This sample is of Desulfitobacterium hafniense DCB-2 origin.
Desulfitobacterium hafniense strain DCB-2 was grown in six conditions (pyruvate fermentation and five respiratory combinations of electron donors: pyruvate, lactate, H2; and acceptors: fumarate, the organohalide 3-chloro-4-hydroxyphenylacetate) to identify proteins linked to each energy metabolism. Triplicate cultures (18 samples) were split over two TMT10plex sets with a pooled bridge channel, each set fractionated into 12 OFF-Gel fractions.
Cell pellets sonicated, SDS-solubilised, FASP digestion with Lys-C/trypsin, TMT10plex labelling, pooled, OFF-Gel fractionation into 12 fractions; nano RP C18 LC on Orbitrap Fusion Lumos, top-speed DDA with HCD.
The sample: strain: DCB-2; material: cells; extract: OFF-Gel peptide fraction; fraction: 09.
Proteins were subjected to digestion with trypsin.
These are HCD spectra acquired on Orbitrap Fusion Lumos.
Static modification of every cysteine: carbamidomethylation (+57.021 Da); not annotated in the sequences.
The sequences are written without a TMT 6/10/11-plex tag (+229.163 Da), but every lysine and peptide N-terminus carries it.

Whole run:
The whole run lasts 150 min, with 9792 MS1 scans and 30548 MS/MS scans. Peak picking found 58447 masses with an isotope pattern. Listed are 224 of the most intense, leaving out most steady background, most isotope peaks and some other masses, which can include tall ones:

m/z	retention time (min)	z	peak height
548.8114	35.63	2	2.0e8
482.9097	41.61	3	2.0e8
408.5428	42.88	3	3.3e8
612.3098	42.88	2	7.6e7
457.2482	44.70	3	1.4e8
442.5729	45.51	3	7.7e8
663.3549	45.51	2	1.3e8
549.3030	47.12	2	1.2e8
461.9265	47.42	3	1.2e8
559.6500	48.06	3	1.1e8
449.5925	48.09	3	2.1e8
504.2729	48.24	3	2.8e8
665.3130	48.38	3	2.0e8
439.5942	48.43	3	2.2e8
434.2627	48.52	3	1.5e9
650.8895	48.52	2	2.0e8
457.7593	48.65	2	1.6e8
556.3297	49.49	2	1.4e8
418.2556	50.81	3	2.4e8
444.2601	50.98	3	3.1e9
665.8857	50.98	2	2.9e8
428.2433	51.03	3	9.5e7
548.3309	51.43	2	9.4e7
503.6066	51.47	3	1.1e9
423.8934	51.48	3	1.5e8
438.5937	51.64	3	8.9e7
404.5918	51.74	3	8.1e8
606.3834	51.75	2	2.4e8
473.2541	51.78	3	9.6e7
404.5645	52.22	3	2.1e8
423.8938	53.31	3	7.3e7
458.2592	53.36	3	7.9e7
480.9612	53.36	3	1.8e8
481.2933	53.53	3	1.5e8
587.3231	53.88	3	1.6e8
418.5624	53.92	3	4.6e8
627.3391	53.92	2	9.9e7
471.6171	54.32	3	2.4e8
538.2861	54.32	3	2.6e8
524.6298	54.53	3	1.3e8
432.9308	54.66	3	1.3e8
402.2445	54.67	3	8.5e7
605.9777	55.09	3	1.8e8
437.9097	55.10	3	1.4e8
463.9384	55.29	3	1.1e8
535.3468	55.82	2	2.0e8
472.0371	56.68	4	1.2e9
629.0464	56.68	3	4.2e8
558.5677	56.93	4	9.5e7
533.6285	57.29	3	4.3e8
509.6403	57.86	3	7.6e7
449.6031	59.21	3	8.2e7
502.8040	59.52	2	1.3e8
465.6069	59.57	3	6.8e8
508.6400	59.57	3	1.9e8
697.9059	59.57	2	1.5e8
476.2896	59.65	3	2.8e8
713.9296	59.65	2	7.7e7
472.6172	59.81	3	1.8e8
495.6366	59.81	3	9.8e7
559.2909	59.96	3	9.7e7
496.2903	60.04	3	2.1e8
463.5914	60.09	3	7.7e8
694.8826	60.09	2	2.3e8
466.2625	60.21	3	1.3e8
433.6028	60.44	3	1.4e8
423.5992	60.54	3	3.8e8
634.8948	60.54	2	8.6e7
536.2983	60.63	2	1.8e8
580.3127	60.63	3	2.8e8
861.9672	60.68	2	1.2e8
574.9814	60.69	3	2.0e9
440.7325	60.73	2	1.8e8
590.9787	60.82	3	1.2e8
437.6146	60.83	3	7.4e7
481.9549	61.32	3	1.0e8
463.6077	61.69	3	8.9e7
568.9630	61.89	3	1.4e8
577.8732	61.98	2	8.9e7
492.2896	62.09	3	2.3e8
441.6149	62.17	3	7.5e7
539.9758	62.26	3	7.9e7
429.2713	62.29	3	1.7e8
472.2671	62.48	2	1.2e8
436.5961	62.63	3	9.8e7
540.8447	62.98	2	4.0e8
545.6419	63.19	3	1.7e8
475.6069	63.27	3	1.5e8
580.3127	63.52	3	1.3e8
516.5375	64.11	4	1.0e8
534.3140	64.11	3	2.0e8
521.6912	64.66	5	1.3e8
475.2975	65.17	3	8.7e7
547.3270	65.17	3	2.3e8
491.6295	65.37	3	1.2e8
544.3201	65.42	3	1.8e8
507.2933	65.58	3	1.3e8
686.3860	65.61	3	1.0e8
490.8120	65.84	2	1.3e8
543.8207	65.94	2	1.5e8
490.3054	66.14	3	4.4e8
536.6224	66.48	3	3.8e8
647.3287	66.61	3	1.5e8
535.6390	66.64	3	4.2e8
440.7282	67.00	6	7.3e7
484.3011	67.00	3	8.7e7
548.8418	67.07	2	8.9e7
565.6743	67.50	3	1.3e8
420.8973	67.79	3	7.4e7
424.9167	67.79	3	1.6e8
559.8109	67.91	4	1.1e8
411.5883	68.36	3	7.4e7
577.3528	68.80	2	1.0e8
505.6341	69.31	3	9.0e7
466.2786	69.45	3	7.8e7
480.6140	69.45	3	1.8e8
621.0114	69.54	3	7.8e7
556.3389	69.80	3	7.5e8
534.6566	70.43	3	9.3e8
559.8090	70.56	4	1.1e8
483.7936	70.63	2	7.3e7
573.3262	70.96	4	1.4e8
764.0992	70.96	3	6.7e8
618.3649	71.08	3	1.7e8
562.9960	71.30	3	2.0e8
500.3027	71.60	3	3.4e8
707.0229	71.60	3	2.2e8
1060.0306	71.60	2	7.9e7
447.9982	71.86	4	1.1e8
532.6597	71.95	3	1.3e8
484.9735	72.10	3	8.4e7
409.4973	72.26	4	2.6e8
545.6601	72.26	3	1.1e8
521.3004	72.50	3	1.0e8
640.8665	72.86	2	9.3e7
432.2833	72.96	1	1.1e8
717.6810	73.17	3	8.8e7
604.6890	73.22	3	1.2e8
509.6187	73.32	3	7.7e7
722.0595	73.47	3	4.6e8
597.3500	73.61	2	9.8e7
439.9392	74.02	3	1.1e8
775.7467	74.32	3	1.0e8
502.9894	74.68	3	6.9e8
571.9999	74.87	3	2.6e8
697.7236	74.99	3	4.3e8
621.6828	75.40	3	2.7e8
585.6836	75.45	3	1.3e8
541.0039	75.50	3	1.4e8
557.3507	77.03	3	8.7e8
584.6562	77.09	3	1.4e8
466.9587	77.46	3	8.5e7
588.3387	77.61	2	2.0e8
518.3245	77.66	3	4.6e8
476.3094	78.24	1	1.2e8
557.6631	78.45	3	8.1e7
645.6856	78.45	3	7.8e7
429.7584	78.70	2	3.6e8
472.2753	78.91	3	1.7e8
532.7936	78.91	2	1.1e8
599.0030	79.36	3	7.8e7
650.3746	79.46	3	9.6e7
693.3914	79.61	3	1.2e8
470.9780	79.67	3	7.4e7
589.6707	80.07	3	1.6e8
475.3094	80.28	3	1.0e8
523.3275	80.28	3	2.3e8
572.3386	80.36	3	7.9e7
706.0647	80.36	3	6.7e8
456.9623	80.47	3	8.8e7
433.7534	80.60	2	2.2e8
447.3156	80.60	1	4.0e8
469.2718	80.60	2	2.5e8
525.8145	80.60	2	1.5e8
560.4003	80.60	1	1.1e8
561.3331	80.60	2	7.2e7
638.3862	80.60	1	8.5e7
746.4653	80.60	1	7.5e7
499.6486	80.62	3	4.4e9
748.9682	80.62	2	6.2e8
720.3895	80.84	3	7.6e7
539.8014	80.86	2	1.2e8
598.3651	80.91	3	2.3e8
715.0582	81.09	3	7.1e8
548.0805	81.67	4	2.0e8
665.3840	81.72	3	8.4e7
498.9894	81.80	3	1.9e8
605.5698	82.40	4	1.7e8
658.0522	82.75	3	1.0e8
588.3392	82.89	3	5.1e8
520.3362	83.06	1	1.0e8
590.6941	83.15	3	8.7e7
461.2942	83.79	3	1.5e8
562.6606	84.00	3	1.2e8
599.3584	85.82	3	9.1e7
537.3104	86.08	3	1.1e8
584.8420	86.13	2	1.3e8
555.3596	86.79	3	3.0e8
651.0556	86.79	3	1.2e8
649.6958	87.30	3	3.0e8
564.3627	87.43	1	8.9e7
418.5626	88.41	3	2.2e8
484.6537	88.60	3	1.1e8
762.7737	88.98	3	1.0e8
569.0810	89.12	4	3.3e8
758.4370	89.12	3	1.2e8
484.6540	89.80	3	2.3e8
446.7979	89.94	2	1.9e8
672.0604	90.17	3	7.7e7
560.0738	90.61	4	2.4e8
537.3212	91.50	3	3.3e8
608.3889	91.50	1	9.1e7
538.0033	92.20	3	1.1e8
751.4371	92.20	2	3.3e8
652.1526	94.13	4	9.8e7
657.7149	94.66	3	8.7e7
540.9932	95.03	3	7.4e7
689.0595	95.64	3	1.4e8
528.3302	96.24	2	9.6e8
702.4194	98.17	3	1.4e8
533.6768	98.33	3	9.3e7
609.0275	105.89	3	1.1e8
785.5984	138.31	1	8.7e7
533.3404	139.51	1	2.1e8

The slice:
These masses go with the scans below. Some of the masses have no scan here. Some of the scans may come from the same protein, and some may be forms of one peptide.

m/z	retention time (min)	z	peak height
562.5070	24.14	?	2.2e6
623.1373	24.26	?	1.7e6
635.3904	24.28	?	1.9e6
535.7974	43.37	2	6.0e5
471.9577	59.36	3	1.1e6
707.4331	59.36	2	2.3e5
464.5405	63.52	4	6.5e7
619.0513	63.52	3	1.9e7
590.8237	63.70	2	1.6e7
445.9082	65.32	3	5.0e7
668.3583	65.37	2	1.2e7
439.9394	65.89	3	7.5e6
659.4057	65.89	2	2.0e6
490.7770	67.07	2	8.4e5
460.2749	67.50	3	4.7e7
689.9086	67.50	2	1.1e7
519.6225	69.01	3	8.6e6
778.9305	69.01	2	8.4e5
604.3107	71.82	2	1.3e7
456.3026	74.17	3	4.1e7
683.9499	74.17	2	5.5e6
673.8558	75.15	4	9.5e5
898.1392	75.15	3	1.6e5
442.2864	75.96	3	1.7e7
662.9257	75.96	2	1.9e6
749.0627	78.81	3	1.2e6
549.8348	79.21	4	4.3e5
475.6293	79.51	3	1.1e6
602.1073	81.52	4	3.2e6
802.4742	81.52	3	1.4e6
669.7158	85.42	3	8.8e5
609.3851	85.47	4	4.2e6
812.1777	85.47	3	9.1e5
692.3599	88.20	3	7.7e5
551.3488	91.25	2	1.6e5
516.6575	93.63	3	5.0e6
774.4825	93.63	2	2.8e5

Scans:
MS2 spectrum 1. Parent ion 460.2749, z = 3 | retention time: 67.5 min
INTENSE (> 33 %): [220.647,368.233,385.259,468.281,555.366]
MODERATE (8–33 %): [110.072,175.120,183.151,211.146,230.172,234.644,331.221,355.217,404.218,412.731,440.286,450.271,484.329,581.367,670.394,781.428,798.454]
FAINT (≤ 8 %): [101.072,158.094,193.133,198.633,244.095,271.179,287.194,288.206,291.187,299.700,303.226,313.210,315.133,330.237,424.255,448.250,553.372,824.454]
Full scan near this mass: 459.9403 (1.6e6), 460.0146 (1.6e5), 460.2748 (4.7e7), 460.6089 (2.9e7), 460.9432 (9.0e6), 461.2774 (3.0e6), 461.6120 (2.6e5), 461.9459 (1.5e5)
Likeliest peptide: THLQDAVPIR (99%)
Marked peaks: Q immonium = 101.07; H immonium = 110.07; y1-NH3 = 158.09; y1 = 175.12; internal-PI-CO = 183.15; y3++ = 193.13; internal-PI = 211.15; intact tag = 230.17; b2++ = 234.64; internal-QD = 244.10; y2-NH3 = 271.18; y2 = 288.21; b3++ = 291.19; a1 = 303.23; internal-QDA = 315.13; b1 = 331.22; b4++ = 355.22; y3-NH3 = 368.23; y3 = 385.26; b5-NH3++ = 404.22; b5++ = 412.73; a2 = 440.29; b6++ = 448.25; b2-H2O = 450.27; b2 = 468.28; y4 = 484.33; a3 = 553.37; y5 = 555.37; b3 = 581.37; y6 = 670.39; y7-NH3 = 781.43; y7 = 798.45; b5 = 824.45

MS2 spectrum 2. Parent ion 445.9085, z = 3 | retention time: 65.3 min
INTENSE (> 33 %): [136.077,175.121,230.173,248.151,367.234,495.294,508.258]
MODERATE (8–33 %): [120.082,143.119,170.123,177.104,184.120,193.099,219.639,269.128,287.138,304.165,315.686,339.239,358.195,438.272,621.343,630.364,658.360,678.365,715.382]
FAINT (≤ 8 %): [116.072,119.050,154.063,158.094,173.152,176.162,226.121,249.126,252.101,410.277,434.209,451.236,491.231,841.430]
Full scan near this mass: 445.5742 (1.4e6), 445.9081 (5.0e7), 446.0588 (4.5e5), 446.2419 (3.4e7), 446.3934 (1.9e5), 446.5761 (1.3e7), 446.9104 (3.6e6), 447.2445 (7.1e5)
Likeliest peptide: HAGYGLGFER (99%)
Marked peaks: F immonium = 120.08; Y immonium = 136.08; y1-NH3 = 158.09; y1 = 175.12; b1++ = 184.12; b2++ = 219.64; y3++ = 226.12; intact tag = 230.17; b3++ = 248.15; y2-NH3 = 287.14; y2 = 304.17; a1 = 339.24; b5++ = 358.20; b1 = 367.23; a2 = 410.28; y3-NH3 = 434.21; b2 = 438.27; y3 = 451.24; y4-NH3 = 491.23; b3 = 495.29; y4 = 508.26; y5 = 621.34; a4 = 630.36; b4 = 658.36; y6 = 678.37; b5 = 715.38; y7 = 841.43

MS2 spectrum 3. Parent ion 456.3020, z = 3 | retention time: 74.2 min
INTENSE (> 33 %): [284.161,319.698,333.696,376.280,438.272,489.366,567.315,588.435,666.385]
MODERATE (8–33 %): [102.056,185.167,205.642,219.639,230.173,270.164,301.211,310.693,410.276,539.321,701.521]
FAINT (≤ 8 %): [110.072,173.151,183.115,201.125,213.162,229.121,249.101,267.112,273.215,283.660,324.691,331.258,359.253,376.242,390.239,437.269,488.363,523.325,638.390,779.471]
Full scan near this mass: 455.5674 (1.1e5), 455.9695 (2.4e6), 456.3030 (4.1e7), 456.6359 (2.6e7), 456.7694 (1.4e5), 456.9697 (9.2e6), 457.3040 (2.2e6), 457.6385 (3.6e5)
Likeliest peptide: AHEVIVLK (99%)
Marked peaks: E immonium = 102.06; H immonium = 110.07; internal-VI-CO = 185.17; internal-EV-CO = 201.13; internal-VI = 213.16; b2++ = 219.64; internal-EV = 229.12; intact tag = 230.17; internal-HE-H2O = 249.10; internal-HE = 267.11; a1 = 273.22; b3++ = 284.16; b1 = 301.21; b4-H2O++ = 324.69; b4++ = 333.70; y1-NH3 = 359.25; y1 = 376.28; b5++ = 390.24; a2 = 410.28; b2 = 438.27; y2 = 489.37; a3 = 539.32; b3 = 567.32; y3 = 588.44; a4 = 638.39; b4 = 666.39; y4 = 701.52; b5 = 779.47

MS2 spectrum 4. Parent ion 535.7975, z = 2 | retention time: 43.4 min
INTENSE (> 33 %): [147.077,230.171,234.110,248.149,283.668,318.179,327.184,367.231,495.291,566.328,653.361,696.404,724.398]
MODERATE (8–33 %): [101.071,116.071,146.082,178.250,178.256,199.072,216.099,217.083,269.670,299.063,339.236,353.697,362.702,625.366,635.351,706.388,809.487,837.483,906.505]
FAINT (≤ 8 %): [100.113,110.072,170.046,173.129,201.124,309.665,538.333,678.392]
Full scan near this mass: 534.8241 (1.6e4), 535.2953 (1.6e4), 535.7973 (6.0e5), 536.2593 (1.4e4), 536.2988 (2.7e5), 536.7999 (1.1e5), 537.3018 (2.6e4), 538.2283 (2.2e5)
Likeliest peptide: HQASALSQ (99%)
Marked peaks: Q immonium = 101.07; H immonium = 110.07; y1 = 147.08; internal-LS-CO = 173.13; internal-LS = 201.12; y2-H2O = 216.10; y2-NH3 = 217.08; intact tag = 230.17; y2 = 234.11; b4-H2O++ = 318.18; b4++ = 327.18; a1 = 339.24; b5-H2O++ = 353.70; b5++ = 362.70; b1 = 367.23; b2 = 495.29; a3 = 538.33; b3 = 566.33; a4 = 625.37; b4-H2O = 635.35; b4 = 653.36; a5 = 696.40; b5-H2O = 706.39; b5 = 724.40; a6 = 809.49; b6 = 837.48; b7-H2O = 906.51

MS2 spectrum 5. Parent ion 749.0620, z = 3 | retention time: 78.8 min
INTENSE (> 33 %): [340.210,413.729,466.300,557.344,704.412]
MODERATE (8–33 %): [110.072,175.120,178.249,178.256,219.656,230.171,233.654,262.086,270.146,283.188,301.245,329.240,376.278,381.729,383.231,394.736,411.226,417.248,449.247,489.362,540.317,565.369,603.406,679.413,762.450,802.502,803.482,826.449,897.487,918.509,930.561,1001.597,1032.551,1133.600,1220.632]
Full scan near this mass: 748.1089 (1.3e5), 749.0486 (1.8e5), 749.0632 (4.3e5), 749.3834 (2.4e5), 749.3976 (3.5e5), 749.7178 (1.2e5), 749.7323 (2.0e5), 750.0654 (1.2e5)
Likeliest peptide: VHVNM[+15.9949]AQSTNDVFPTAIR (99%)
Marked peaks: H immonium = 110.07; y1 = 175.12; intact tag = 230.17; b2++ = 233.65; internal-NM[+15.9949] = 262.09; internal-PTA = 270.15; b3++ = 283.19; a1 = 301.25; b1 = 329.24; b4++ = 340.21; internal-PTAI = 383.23; b5++ = 413.73; b6++ = 449.25; b2 = 466.30; y5-NH3 = 540.32; y5 = 557.34; b3 = 565.37; b4 = 679.41; y6 = 704.41; b5-CH4SO = 762.45; y7 = 803.48; b5 = 826.45; b6 = 897.49; y8 = 918.51; y9 = 1032.55; y10 = 1133.60; y11 = 1220.63

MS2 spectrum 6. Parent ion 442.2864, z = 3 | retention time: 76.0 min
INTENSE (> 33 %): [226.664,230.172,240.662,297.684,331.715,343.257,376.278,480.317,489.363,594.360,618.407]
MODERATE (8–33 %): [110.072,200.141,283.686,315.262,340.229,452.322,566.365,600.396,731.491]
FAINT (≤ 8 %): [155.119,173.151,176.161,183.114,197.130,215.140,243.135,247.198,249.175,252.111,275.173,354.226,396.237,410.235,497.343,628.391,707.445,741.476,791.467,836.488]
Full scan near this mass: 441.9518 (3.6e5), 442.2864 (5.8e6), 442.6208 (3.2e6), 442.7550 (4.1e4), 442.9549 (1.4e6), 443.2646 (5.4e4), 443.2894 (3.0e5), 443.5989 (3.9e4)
Likeliest peptide: LHNLELK (99%)
Marked peaks: H immonium = 110.07; internal-LE-CO = 215.14; intact tag = 230.17; b2++ = 240.66; internal-LE = 243.14; internal-HN = 252.11; b3++ = 297.68; a1 = 315.26; b1 = 343.26; b4++ = 354.23; y1 = 376.28; b5-NH3++ = 410.24; a2 = 452.32; b2 = 480.32; y2 = 489.36; a3 = 566.37; b3 = 594.36; y3-H2O = 600.40; y3 = 618.41; b4 = 707.45; y4 = 731.49; b5 = 836.49

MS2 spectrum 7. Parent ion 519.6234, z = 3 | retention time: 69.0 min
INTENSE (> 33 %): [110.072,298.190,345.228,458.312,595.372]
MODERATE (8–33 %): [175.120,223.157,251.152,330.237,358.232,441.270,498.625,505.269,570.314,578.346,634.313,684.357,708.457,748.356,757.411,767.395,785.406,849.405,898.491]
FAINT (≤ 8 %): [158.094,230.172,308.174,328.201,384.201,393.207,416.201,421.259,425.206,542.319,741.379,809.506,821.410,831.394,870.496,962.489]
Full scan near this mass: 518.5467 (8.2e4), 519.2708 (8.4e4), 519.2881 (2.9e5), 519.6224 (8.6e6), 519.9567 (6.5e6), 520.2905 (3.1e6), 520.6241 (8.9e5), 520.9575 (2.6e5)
Likeliest peptide: QM[+15.9949]ENTIHLGLR (99%)
Marked peaks: H immonium = 110.07; y1-NH3 = 158.09; y1 = 175.12; internal-IH-CO = 223.16; intact tag = 230.17; internal-IH = 251.15; y5++ = 298.19; internal-HLG = 308.17; y3-NH3 = 328.20; a1 = 330.24; y3 = 345.23; b1 = 358.23; internal-IHLG = 421.26; b2-CH4SO = 441.27; y4 = 458.31; b2 = 505.27; b3-CH4SO = 570.31; y5-NH3 = 578.35; y5 = 595.37; b3 = 634.31; b4-CH4SO = 684.36; y6 = 708.46; b4 = 748.36; b5-CH4SO = 785.41; y7 = 809.51; a5 = 821.41; b5-H2O = 831.39; b5 = 849.41; b6-CH4SO = 898.49; b6 = 962.49

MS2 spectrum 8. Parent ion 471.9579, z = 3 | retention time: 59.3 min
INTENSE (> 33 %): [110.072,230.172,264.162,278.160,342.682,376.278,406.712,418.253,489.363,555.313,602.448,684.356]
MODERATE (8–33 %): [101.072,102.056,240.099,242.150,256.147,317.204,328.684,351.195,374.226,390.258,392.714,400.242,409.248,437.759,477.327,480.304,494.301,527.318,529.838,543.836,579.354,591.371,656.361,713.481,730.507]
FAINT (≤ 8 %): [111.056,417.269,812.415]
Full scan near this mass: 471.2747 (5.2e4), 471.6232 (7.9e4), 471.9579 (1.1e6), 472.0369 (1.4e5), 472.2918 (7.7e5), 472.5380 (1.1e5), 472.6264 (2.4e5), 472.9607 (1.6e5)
Likeliest peptide: STHEQLIK (99%)
Marked peaks: Q immonium = 101.07; E immonium = 102.06; H immonium = 110.07; intact tag = 230.17; internal-QL = 242.15; b3++ = 278.16; b1 = 317.20; b4++ = 342.68; y1 = 376.28; a2 = 390.26; b2-H2O = 400.24; b5++ = 406.71; b2 = 418.25; y2 = 489.36; a3 = 527.32; b3 = 555.31; y3 = 602.45; a4 = 656.36; b4 = 684.36; y4-NH3 = 713.48; y4 = 730.51; b5 = 812.42

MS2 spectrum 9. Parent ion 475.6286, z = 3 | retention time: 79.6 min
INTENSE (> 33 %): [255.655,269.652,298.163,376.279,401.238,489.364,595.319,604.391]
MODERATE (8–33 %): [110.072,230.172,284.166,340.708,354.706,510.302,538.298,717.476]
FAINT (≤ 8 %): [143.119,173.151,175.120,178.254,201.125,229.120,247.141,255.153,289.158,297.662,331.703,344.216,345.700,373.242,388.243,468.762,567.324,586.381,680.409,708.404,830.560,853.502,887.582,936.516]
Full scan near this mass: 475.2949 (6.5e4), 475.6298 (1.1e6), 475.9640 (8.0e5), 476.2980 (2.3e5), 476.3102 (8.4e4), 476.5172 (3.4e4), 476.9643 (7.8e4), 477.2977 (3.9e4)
Likeliest peptide: NGHGLLDLK (99%)
Marked peaks: H immonium = 110.07; internal-LD-CO = 201.13; internal-LD = 229.12; intact tag = 230.17; b3++ = 269.65; b4-H2O++ = 289.16; b4++ = 298.16; b1 = 344.22; b5-H2O++ = 345.70; b5++ = 354.71; a2 = 373.24; y1 = 376.28; b2 = 401.24; b7++ = 468.76; y2 = 489.36; a3 = 510.30; b3 = 538.30; a4 = 567.32; y3-H2O = 586.38; b4 = 595.32; y3 = 604.39; a5 = 680.41; b5 = 708.40; y4 = 717.48; y5 = 830.56; y6 = 887.58; b7 = 936.52

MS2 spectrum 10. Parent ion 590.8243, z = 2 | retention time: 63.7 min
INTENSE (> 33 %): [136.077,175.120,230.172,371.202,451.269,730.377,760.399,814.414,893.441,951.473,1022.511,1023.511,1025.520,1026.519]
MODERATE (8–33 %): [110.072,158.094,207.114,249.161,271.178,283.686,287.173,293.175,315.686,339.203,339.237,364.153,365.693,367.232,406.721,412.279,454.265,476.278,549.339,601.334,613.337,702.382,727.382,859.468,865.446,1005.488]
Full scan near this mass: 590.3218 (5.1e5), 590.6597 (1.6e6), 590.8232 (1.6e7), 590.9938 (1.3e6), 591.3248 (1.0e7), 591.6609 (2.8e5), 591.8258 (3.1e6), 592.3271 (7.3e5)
Likeliest peptide: HSFEYLR (99%)
Marked peaks: H immonium = 110.07; Y immonium = 136.08; y1-NH3 = 158.09; y1 = 175.12; intact tag = 230.17; y2-NH3 = 271.18; a1 = 339.24; internal-SFE = 364.15; b4++ = 365.69; b1 = 367.23; y3 = 451.27; b2 = 454.27; b3 = 601.33; a4 = 702.38; y5 = 727.38; b4 = 730.38; y6 = 814.41; a5 = 865.45; b5 = 893.44

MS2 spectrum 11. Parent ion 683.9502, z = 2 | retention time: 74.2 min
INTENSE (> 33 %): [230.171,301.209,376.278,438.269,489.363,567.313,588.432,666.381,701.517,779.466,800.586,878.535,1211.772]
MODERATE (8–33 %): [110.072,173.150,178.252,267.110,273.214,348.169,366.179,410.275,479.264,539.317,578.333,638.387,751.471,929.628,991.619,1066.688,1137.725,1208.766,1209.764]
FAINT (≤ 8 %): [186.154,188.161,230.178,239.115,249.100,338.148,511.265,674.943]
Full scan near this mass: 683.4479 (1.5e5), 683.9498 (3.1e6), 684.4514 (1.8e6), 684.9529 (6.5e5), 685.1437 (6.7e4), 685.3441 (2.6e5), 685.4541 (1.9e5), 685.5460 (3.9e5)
The same neutral mass as scan 3, at another charge and at about the same time. The peaks in common include that scan's b2, b3, b4, b5, y1, y2, y3 and y4.
Likeliest peptide: AHEVIVLK (99%)
Marked peaks: H immonium = 110.07; intact tag = 230.17; internal-HE-CO = 239.12; internal-HE-H2O = 249.10; internal-HE = 267.11; a1 = 273.21; b1 = 301.21; internal-HEV-H2O = 348.17; internal-HEV = 366.18; y1 = 376.28; a2 = 410.28; b2 = 438.27; internal-HEVI = 479.26; y2 = 489.36; a3 = 539.32; b3 = 567.31; y3 = 588.43; a4 = 638.39; b4 = 666.38; p-H2O++ = 674.94; y4 = 701.52; a5 = 751.47; b5 = 779.47; y5 = 800.59; b6 = 878.54; y6 = 929.63; b7 = 991.62; y7 = 1066.69

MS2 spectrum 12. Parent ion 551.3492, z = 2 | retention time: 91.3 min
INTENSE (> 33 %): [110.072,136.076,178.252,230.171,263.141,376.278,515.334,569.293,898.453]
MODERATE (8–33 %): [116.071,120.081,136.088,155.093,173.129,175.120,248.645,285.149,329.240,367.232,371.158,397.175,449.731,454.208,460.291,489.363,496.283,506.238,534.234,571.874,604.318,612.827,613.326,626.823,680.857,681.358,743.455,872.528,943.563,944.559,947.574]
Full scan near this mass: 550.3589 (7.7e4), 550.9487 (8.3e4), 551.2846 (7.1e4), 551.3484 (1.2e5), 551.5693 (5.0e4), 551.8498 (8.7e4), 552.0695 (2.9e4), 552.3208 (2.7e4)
Likeliest peptide: GLLETLAR (90%)
Marked peaks: y1 = 175.12; intact tag = 230.17; y4 = 460.29; b5 = 743.46

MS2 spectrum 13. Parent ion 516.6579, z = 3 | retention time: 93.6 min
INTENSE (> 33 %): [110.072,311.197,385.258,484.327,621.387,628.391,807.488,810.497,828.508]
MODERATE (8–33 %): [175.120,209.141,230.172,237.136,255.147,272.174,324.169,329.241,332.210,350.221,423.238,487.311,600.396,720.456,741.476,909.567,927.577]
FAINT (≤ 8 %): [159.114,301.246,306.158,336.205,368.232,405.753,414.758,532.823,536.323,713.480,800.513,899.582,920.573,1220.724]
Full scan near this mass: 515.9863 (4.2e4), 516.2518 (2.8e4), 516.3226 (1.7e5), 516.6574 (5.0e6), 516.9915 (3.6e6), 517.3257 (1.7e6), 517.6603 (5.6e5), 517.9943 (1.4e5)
Likeliest peptide: VGELISVHVIPR (99%)
Marked peaks: H immonium = 110.07; y1 = 175.12; internal-VH-CO = 209.14; intact tag = 230.17; internal-VH = 237.14; y2-NH3 = 255.15; y2 = 272.17; a1 = 301.25; internal-SVH-H2O = 306.16; y5++ = 311.20; internal-SVH = 324.17; b1 = 329.24; internal-VHV = 336.21; internal-HVI = 350.22; y3-NH3 = 368.23; y3 = 385.26; internal-SVHV = 423.24; y4 = 484.33; a3 = 487.31; b8++ = 532.82; a4 = 600.40; y5 = 621.39; b4 = 628.39; a5 = 713.48; y6 = 720.46; b5 = 741.48; a6 = 800.51; y7 = 807.49; b6-H2O = 810.50; b6 = 828.51; a7 = 899.58; b7-H2O = 909.57; y8 = 920.57; b7 = 927.58

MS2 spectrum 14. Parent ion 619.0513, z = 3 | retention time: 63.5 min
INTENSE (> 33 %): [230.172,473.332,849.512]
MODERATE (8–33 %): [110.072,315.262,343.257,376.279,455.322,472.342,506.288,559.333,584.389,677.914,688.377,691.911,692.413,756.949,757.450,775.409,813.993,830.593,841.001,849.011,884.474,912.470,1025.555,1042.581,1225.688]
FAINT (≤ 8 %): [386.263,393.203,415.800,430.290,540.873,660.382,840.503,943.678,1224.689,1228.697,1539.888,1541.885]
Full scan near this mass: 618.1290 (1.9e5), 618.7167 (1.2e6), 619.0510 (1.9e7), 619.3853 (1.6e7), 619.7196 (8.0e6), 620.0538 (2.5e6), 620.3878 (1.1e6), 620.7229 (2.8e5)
Likeliest peptide: ISEESHLKPK (99%)
Marked peaks: H immonium = 110.07; intact tag = 230.17; a1 = 315.26; b1 = 343.26; y1 = 376.28; y3++ = 415.80; b2 = 430.29; y2-H2O = 455.32; y4++ = 472.34; y2 = 473.33; y5++ = 540.87; b3 = 559.33; y6++ = 584.39; a4 = 660.38; b4 = 688.38; b8++ = 691.91; b8++ isotope = 692.41; y9++ = 756.95; y9++ isotope = 757.45; b5 = 775.41; y3 = 830.59; a6 = 884.47; b6 = 912.47; y4 = 943.68; b7 = 1025.56

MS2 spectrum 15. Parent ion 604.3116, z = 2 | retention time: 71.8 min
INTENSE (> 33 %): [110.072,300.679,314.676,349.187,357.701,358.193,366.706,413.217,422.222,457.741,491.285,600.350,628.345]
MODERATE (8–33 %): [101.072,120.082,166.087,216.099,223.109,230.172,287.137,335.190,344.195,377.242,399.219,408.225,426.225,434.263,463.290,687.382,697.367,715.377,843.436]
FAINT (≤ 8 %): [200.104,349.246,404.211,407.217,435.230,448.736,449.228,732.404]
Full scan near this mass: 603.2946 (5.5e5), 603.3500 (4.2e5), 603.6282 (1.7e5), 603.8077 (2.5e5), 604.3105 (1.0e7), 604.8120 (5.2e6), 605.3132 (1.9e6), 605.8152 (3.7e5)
Likeliest peptide: FGGHSQAAGF (99%)
Marked peaks: Q immonium = 101.07; H immonium = 110.07; F immonium = 120.08; y1 = 166.09; internal-QA = 200.10; internal-SQ = 216.10; y2 = 223.11; intact tag = 230.17; internal-SQA = 287.14; b5-H2O++ = 349.19; a1 = 349.25; b5++ = 358.19; b1 = 377.24; b6-H2O++ = 413.22; b6++ = 422.22; b2 = 434.26; b7-H2O++ = 448.74; b7-NH3++ = 449.23; b7++ = 457.74; a3 = 463.29; b3 = 491.29; a4 = 600.35; b4 = 628.35; a5 = 687.38; b5-H2O = 697.37; b5 = 715.38; b6 = 843.44

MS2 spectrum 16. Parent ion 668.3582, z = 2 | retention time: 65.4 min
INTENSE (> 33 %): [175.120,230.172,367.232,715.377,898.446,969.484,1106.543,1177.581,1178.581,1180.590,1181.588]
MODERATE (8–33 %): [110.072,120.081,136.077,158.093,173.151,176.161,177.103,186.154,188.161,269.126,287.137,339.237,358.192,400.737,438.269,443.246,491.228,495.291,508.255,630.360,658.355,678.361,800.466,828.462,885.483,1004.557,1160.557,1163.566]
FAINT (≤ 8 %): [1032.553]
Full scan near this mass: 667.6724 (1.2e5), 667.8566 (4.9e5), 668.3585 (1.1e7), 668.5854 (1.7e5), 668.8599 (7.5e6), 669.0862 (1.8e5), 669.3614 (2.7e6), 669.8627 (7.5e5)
The same neutral mass as scan 2, in a different charge state and at about the same time. Shared peaks include scan 2's b2, b3, b4, b5, b5++, y1, y4 and y6.
Likeliest peptide: HAGYGLGFER (99%)
Marked peaks: H immonium = 110.07; F immonium = 120.08; Y immonium = 136.08; y1-NH3 = 158.09; y1 = 175.12; intact tag = 230.17; y2-NH3 = 287.14; a1 = 339.24; b5++ = 358.19; b1 = 367.23; b2 = 438.27; b7++ = 443.25; y4-NH3 = 491.23; b3 = 495.29; y4 = 508.26; a4 = 630.36; b4 = 658.36; y6 = 678.36; b5 = 715.38; a6 = 800.47; b6 = 828.46; b7 = 885.48; y8 = 898.45; y9 = 969.48; a8 = 1004.56; b8 = 1032.55

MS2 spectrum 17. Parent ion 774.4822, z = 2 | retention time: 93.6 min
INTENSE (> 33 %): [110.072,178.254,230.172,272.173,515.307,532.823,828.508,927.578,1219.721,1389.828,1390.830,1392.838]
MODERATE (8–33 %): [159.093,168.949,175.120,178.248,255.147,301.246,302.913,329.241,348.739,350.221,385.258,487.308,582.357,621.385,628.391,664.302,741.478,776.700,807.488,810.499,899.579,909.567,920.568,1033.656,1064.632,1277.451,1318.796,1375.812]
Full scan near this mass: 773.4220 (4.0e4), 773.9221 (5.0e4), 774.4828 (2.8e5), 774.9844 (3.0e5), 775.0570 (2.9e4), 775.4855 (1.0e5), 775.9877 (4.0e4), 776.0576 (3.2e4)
Same neutral mass as scan 13, in a different charge state and at about the same time. Shared peaks include scan 13's b7, b8++, y1, y2, y3, y5, y7 and y8.
Likeliest peptide: VGELISVHVIPR (99%)
Marked peaks: H immonium = 110.07; y1 = 175.12; intact tag = 230.17; y2-NH3 = 255.15; y2 = 272.17; a1 = 301.25; b1 = 329.24; internal-HVI = 350.22; y3 = 385.26; a3 = 487.31; b3 = 515.31; b8++ = 532.82; b9++ = 582.36; y5 = 621.39; b4 = 628.39; b5 = 741.48; y7 = 807.49; b6-H2O = 810.50; b6 = 828.51; a7 = 899.58; b7-H2O = 909.57; y8 = 920.57; b7 = 927.58; y9 = 1033.66; b8 = 1064.63; y11 = 1219.72

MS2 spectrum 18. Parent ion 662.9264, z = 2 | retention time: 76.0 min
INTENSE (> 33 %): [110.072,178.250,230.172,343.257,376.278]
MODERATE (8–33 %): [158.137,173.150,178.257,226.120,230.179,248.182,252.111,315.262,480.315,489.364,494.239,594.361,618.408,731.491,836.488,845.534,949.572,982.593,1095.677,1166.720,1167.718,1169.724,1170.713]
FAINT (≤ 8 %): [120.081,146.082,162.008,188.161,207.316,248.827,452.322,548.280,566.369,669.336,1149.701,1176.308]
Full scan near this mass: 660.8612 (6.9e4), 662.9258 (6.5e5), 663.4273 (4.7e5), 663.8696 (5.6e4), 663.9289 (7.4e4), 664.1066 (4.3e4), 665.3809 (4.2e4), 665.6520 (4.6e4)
Same neutral mass as scan 6, at another charge and at about the same time. Shared peaks include that scan's b1, b2, b3, b5, y1, y2, y3 and y4.
Likeliest peptide: LHNLELK (99%)
Marked peaks: H immonium = 110.07; intact tag = 230.17; internal-HN = 252.11; a1 = 315.26; b1 = 343.26; y1 = 376.28; a2 = 452.32; b2 = 480.32; y2 = 489.36; internal-HNLE = 494.24; a3 = 566.37; b3 = 594.36; y3 = 618.41; y4 = 731.49; b5 = 836.49; y5 = 845.53; b6 = 949.57; y6 = 982.59

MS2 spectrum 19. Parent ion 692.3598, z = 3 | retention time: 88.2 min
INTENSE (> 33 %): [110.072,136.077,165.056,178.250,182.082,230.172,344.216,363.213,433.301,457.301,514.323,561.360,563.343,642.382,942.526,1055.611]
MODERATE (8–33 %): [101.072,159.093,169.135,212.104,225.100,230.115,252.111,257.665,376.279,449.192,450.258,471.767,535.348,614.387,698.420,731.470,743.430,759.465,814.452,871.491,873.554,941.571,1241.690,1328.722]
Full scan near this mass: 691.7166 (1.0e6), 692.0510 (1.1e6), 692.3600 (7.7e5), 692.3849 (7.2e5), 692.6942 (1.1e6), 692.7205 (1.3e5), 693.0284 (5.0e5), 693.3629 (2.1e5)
Likeliest peptide: NLGQTQAIWSHNNTVY (99%)
Marked peaks: Q immonium = 101.07; H immonium = 110.07; Y immonium = 136.08; W immonium = 159.09; y1 = 182.08; internal-QT-H2O = 212.10; internal-SH = 225.10; internal-QT = 230.12; intact tag = 230.17; internal-HN = 252.11; b1 = 344.22; b2 = 457.30; b3 = 514.32; a4 = 614.39; b4 = 642.38; b5 = 743.43; b6 = 871.49; b7 = 942.53; b8 = 1055.61; b9 = 1241.69; b10 = 1328.72

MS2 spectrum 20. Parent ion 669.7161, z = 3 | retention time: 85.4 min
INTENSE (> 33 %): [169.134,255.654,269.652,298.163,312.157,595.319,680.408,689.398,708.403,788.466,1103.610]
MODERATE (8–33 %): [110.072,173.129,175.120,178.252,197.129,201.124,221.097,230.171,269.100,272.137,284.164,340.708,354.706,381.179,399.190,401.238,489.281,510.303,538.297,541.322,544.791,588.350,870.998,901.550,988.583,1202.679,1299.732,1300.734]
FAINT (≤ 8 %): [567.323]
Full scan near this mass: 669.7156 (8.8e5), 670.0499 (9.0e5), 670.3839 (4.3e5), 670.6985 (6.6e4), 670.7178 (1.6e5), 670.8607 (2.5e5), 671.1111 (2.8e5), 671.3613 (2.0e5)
Likeliest peptide: NGHGIPVDSIVTVTVNR (99%)
Marked peaks: H immonium = 110.07; internal-PV-CO = 169.13; internal-SI-CO = 173.13; y1 = 175.12; internal-PV = 197.13; internal-SI = 201.12; intact tag = 230.17; b3++ = 269.65; y2-NH3 = 272.14; b4++ = 298.16; internal-PVD = 312.16; b5++ = 354.71; internal-PVDS = 399.19; b2 = 401.24; y4 = 489.28; a3 = 510.30; b3 = 538.30; b9-H2O++ = 544.79; a4 = 567.32; y5 = 588.35; b4 = 595.32; a5 = 680.41; y6 = 689.40; b5 = 708.40; y7 = 788.47; y8 = 901.55; y9 = 988.58; y10 = 1103.61; y11 = 1202.68; y12 = 1299.73; b11-H2O = 1300.73

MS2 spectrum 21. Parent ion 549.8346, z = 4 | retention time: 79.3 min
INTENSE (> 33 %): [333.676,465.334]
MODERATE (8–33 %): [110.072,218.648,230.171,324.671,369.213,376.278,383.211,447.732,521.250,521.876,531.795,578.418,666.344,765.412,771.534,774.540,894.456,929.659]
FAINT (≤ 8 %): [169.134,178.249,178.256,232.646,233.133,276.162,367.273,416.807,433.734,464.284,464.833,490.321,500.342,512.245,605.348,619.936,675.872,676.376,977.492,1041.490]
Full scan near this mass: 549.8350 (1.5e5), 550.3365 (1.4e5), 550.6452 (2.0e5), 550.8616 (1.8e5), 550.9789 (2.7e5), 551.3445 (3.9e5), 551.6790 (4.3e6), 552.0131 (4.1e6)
Likeliest peptide: PHSDVEM[+15.9949]ILPVKK (99%)
Marked peaks: H immonium = 110.07; intact tag = 230.17; b2++ = 232.65; b3++ = 276.16; b4-H2O++ = 324.67; b4++ = 333.68; y2++ = 367.27; y1 = 376.28; b5++ = 383.21; y3++ = 416.81; b6++ = 447.73; b2 = 464.28; y4++ = 465.33; b7-H2O++ = 512.25; b7++ = 521.25; y5++ = 521.88; y6++ = 578.42; b4 = 666.34; b5 = 765.41; b6 = 894.46; y4 = 929.66; b7-CH4SO = 977.49; b7 = 1041.49

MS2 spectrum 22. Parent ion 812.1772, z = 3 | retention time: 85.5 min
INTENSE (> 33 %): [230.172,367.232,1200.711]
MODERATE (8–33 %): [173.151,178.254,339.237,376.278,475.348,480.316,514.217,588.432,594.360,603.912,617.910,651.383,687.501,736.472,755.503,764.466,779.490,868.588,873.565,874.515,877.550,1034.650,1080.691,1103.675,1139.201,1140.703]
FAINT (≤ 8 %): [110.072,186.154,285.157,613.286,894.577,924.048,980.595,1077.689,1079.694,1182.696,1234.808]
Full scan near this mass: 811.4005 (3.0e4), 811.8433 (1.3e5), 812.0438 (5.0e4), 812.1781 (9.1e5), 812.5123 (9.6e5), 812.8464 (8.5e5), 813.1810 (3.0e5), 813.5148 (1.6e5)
Likeliest peptide: HINGLLKPTEGEVIVK (99%)
Marked peaks: H immonium = 110.07; intact tag = 230.17; internal-ING = 285.16; a1 = 339.24; b1 = 367.23; y1 = 376.28; y2 = 475.35; b2 = 480.32; internal-PTEGE = 514.22; y3 = 588.43; b3 = 594.36; internal-PTEGEV = 613.29; b7++ = 617.91; b4 = 651.38; y4 = 687.50; a5 = 736.47; b5 = 764.47; y10++ = 779.49; y6 = 873.57; b12++ = 874.52; b6 = 877.55; b13++ = 924.05; b14++ = 980.60; y15++ = 1034.65; y9-H2O = 1182.70; y9 = 1200.71; b7 = 1234.81

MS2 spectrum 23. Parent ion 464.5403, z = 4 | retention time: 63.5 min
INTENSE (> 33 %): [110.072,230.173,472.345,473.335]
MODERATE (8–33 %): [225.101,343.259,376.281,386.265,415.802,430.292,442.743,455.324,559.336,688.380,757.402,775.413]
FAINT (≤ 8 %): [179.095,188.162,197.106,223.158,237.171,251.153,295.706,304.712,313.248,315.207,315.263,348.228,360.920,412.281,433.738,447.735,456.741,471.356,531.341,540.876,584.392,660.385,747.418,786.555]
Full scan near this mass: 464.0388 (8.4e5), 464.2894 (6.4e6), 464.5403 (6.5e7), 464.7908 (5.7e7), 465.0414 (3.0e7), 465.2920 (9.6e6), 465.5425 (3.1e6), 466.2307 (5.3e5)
Same neutral mass as scan 14, at another charge and at about the same time. Shared peaks include scan 14's b4, b5, y1, y2, y3++, y4++, y5++ and y6++.
Likeliest peptide: ISEESHLKPK (99%)
Marked peaks: H immonium = 110.07; internal-SH-CO = 197.11; internal-HL-CO = 223.16; internal-SH = 225.10; intact tag = 230.17; y2++ = 237.17; internal-HL = 251.15; a1 = 315.26; b1 = 343.26; y5+++ = 360.92; y1 = 376.28; b2-H2O = 412.28; y3++ = 415.80; b2 = 430.29; b6-H2O++ = 447.74; y2-H2O = 455.32; b6++ = 456.74; internal-LK = 471.36; y4++ = 472.35; y2 = 473.34; a3 = 531.34; y5++ = 540.88; b3 = 559.34; y6++ = 584.39; a4 = 660.39; b4 = 688.38; a5 = 747.42; b5-H2O = 757.40; b5 = 775.41

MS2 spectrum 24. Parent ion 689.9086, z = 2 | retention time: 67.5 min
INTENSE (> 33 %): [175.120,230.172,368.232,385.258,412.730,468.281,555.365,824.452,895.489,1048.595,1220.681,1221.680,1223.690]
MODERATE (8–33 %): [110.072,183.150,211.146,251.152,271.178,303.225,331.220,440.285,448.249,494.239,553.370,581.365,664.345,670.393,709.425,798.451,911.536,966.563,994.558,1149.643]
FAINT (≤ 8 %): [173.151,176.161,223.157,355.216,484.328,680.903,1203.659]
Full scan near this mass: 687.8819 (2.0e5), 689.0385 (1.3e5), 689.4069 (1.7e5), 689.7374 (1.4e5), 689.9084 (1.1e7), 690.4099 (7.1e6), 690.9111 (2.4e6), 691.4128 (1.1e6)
The same neutral mass as scan 1, in a different charge state and at about the same time. Shared peaks include that scan's b5++, b6++, y1, y3, y4, y5, y6 and y7.
Likeliest peptide: THLQDAVPIR (99%)
Marked peaks: H immonium = 110.07; y1 = 175.12; internal-PI-CO = 183.15; internal-PI = 211.15; internal-HL-CO = 223.16; intact tag = 230.17; internal-HL = 251.15; y2-NH3 = 271.18; a1 = 303.23; b1 = 331.22; y3-NH3 = 368.23; y3 = 385.26; b5++ = 412.73; a2 = 440.29; b6++ = 448.25; b2 = 468.28; y4 = 484.33; internal-HLQD = 494.24; a3 = 553.37; y5 = 555.37; b3 = 581.37; y6 = 670.39; p-H2O++ = 680.90; b4 = 709.43; y7 = 798.45; b5 = 824.45; b6 = 895.49; y8 = 911.54; a7 = 966.56; b7 = 994.56; y9 = 1048.60

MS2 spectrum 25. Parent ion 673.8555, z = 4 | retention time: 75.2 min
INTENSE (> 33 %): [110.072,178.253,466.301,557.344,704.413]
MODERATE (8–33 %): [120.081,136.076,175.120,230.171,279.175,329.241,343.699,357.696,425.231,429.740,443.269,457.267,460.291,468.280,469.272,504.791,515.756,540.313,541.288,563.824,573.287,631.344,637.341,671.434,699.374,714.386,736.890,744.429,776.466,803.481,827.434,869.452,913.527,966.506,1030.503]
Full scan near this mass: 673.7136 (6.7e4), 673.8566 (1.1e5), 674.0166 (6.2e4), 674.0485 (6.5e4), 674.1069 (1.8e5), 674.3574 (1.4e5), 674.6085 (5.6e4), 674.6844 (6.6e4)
Against scan 5, the neutral mass is about 447.23 Da heavier. The peaks in common include that scan's b1, b2, y1, y5, y6 and y7. Moved by the same mass, divided by the ion's charge: scan 5's b2++ to 457.27 (b6++ here), b4++ to 563.82 (b8++ here), b5++ to 637.34 (b9++ here).
Likeliest peptide: VHPNVHVNM[+15.9949]AQSTNDVFPTAIR (99%)
Marked peaks: H immonium = 110.07; F immonium = 120.08; y1 = 175.12; intact tag = 230.17; y5++ = 279.18; b1 = 329.24; b9+++ = 425.23; y4-NH3 = 443.27; b6++ = 457.27; y4 = 460.29; b2 = 466.30; y5-NH3 = 540.31; y5 = 557.34; b8++ = 563.82; b9++ = 637.34; y6 = 704.41; b11++ = 736.89; b5 = 776.47; y7 = 803.48; b6 = 913.53

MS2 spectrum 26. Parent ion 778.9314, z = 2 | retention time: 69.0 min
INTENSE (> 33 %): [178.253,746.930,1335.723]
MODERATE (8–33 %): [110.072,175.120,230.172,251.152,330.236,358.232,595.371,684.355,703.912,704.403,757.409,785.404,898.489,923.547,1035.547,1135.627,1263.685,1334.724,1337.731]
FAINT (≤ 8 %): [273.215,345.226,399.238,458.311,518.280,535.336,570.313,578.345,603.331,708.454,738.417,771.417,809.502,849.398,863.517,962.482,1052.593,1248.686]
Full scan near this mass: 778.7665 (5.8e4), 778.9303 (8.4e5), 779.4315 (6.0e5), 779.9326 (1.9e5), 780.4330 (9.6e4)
The same neutral mass as scan 7, at another charge and at about the same time. Recurring here: scan 7's b5, b6, y1, y3, y4, y5, y6 and y7.
Likeliest peptide: QM[+15.9949]ENTIHLGLR (99%)
Marked peaks: H immonium = 110.07; y1 = 175.12; intact tag = 230.17; a1 = 330.24; y3 = 345.23; b1 = 358.23; y4 = 458.31; y9-NH3++ = 518.28; b3-CH4SO = 570.31; y5-NH3 = 578.35; y5 = 595.37; b4-CH4SO = 684.36; y6 = 708.45; p-CH4SO++ = 746.93; b5-CH4SO = 785.40; y7 = 809.50; b5 = 849.40; b6-CH4SO = 898.49; y8 = 923.55; b6 = 962.48; b7-CH4SO = 1035.55; y9 = 1052.59; y10-CH4SO = 1135.63

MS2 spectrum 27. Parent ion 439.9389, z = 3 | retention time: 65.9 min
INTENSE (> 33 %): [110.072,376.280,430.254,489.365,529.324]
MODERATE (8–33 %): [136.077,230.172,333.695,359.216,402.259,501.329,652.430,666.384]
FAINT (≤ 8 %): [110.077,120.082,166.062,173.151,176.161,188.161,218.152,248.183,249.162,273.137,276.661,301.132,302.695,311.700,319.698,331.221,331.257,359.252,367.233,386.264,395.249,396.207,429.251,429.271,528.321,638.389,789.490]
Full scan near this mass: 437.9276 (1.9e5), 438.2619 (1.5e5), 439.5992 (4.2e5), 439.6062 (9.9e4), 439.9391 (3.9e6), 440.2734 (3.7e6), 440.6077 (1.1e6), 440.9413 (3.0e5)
Likeliest peptide: EAVHYLK (99%)
Marked peaks: H immonium = 110.07; Y immonium = 136.08; intact tag = 230.17; internal-HY-CO = 273.14; internal-HY = 301.13; a1 = 331.22; b4++ = 333.70; b1 = 359.22; y1-NH3 = 359.25; y1 = 376.28; y4++ = 395.25; a2 = 402.26; b2 = 430.25; y2 = 489.37; a3 = 501.33; b3 = 529.32; a4 = 638.39; y3 = 652.43; b4 = 666.38; y4 = 789.49

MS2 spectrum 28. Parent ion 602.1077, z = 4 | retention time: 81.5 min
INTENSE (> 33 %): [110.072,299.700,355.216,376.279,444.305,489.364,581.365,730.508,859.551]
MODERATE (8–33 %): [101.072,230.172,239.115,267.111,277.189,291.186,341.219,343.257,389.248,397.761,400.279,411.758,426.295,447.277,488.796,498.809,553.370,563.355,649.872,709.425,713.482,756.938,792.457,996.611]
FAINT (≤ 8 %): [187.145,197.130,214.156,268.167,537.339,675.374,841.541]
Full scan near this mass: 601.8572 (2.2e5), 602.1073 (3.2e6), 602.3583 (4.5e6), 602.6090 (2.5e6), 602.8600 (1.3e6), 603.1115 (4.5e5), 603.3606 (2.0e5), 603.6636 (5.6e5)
Compared with scan 8, the neutral mass is about 991.55 Da heavier. Shared peaks include that scan's y1, y2 and y4.
Likeliest peptide: LTHQLATLNSTHEQLIK (99%)
Marked peaks: Q immonium = 101.07; H immonium = 110.07; intact tag = 230.17; internal-TH = 239.12; internal-HE = 267.11; b3++ = 291.19; b1 = 343.26; b4++ = 355.22; y1 = 376.28; b5++ = 411.76; b2-H2O = 426.30; b2 = 444.31; b6++ = 447.28; b7-H2O++ = 488.80; y2 = 489.36; y6++ = 498.81; a3 = 553.37; b3-H2O = 563.36; b3 = 581.37; y9++ = 649.87; b4 = 709.43; y4-NH3 = 713.48; y4 = 730.51; y11++ = 756.94; y12++ = 792.46; y5-H2O = 841.54; y5 = 859.55; y6 = 996.61

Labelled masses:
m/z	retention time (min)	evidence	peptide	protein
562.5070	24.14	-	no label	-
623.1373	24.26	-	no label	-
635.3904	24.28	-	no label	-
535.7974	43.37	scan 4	HQASALSQ	uroporphyrinogen-III C-methyltransferase (B8G2M1)
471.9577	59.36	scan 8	STHEQLIK	smc
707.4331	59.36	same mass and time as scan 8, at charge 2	STHEQLIK	smc
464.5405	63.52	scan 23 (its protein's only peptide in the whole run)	ISEESHLKPK	Glucose-1-phosphate cytidylyltransferase (B8FTV2) (rests on one peptide)
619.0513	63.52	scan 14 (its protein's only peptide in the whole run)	ISEESHLKPK	Glucose-1-phosphate cytidylyltransferase (B8FTV2) (rests on one peptide)
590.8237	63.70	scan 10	HSFEYLR	asnS
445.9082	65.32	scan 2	HAGYGLGFER	asnS
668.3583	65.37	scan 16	HAGYGLGFER	asnS
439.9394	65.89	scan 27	EAVHYLK	smc
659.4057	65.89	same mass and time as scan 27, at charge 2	EAVHYLK	smc
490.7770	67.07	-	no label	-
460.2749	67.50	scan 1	THLQDAVPIR	Aspartate ammonia-lyase (B8FVF8)
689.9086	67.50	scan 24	THLQDAVPIR	Aspartate ammonia-lyase (B8FVF8)
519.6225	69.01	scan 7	QM[+15.9949]ENTIHLGLR	Single-stranded-DNA-specific exonuclease RecJ (B8FQU1)
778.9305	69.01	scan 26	QM[+15.9949]ENTIHLGLR	Single-stranded-DNA-specific exonuclease RecJ (B8FQU1)
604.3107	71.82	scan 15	FGGHSQAAGF	Single-stranded-DNA-specific exonuclease RecJ (B8FQU1)
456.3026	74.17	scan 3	AHEVIVLK	ABC transporter related (B8FSB6)
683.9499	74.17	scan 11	AHEVIVLK	ABC transporter related (B8FSB6)
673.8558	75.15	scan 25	VHPNVHVNM[+15.9949]AQSTNDVFPTAIR	Aspartate ammonia-lyase (B8FVF8)
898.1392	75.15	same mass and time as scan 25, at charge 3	VHPNVHVNM[+15.9949]AQSTNDVFPTAIR	Aspartate ammonia-lyase (B8FVF8)
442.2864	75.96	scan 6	LHNLELK	smc
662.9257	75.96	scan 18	LHNLELK	smc
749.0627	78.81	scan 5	VHVNM[+15.9949]AQSTNDVFPTAIR	Aspartate ammonia-lyase (B8FVF8)
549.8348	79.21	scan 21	PHSDVEM[+15.9949]ILPVKK	Microcompartments protein (B8G0E8)
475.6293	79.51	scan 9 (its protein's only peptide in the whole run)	NGHGLLDLK	Purine nucleoside phosphorylase (B8FT45) (rests on one peptide)
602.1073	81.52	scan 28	LTHQLATLNSTHEQLIK	smc
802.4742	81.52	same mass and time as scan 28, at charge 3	LTHQLATLNSTHEQLIK	smc
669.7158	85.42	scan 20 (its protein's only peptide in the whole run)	NGHGIPVDSIVTVTVNR	YcdC (B8FQG2) (rests on one peptide)
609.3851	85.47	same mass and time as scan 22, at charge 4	HINGLLKPTEGEVIVK	ABC transporter related (B8FSB6)
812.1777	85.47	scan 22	HINGLLKPTEGEVIVK	ABC transporter related (B8FSB6)
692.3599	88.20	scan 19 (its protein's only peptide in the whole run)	NLGQTQAIWSHNNTVY	DUF4367 domain-containing protein (B8FRR6) (rests on one peptide)
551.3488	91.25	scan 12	GLLETLAR	uroporphyrinogen-III C-methyltransferase (B8G2M1)
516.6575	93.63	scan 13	VGELISVHVIPR	Microcompartments protein (B8G0E8)
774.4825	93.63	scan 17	VGELISVHVIPR	Microcompartments protein (B8G0E8)

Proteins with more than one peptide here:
- Scans 1, 5, 24 and 25: 3 peptides of Aspartate ammonia-lyase (Dhaf_4355, B8FVF8). These scans cover residues 125-146 and 183-192 of its 474 residues.
- Scans 2, 10 and 16: 2 peptides of Asparagine--tRNA ligase (asnS, Q24MK1). These scans cover residues 113-119 and 428-437 of its 463 residues.
- Scans 3, 11 and 22: 2 peptides of ABC transporter related (Dhaf_3888, B8FSB6). These scans cover residues 212-219 and 364-379 of its 593 residues.
- Scans 4 and 12: 2 peptides of uroporphyrinogen-III C-methyltransferase (Dhaf_3353, B8G2M1). These scans cover residues 264-271 and 493-500 of its 504 residues.
- Scans 6, 8, 18, 27 and 28: 4 peptides of Chromosome partition protein Smc (smc, B8FRR8). These scans cover residues 411-427, 572-578 and 935-941 of its 1198 residues.
- Scans 7, 15 and 26: 2 peptides of Single-stranded-DNA-specific exonuclease RecJ (Dhaf_3611, B8FQU1). These scans cover residues 257-267 and 418-427 of its 801 residues.
- Scans 13, 17 and 21: 2 peptides of Microcompartments protein (Dhaf_4890, B8G0E8). These scans cover residues 69-93 of its 95 residues.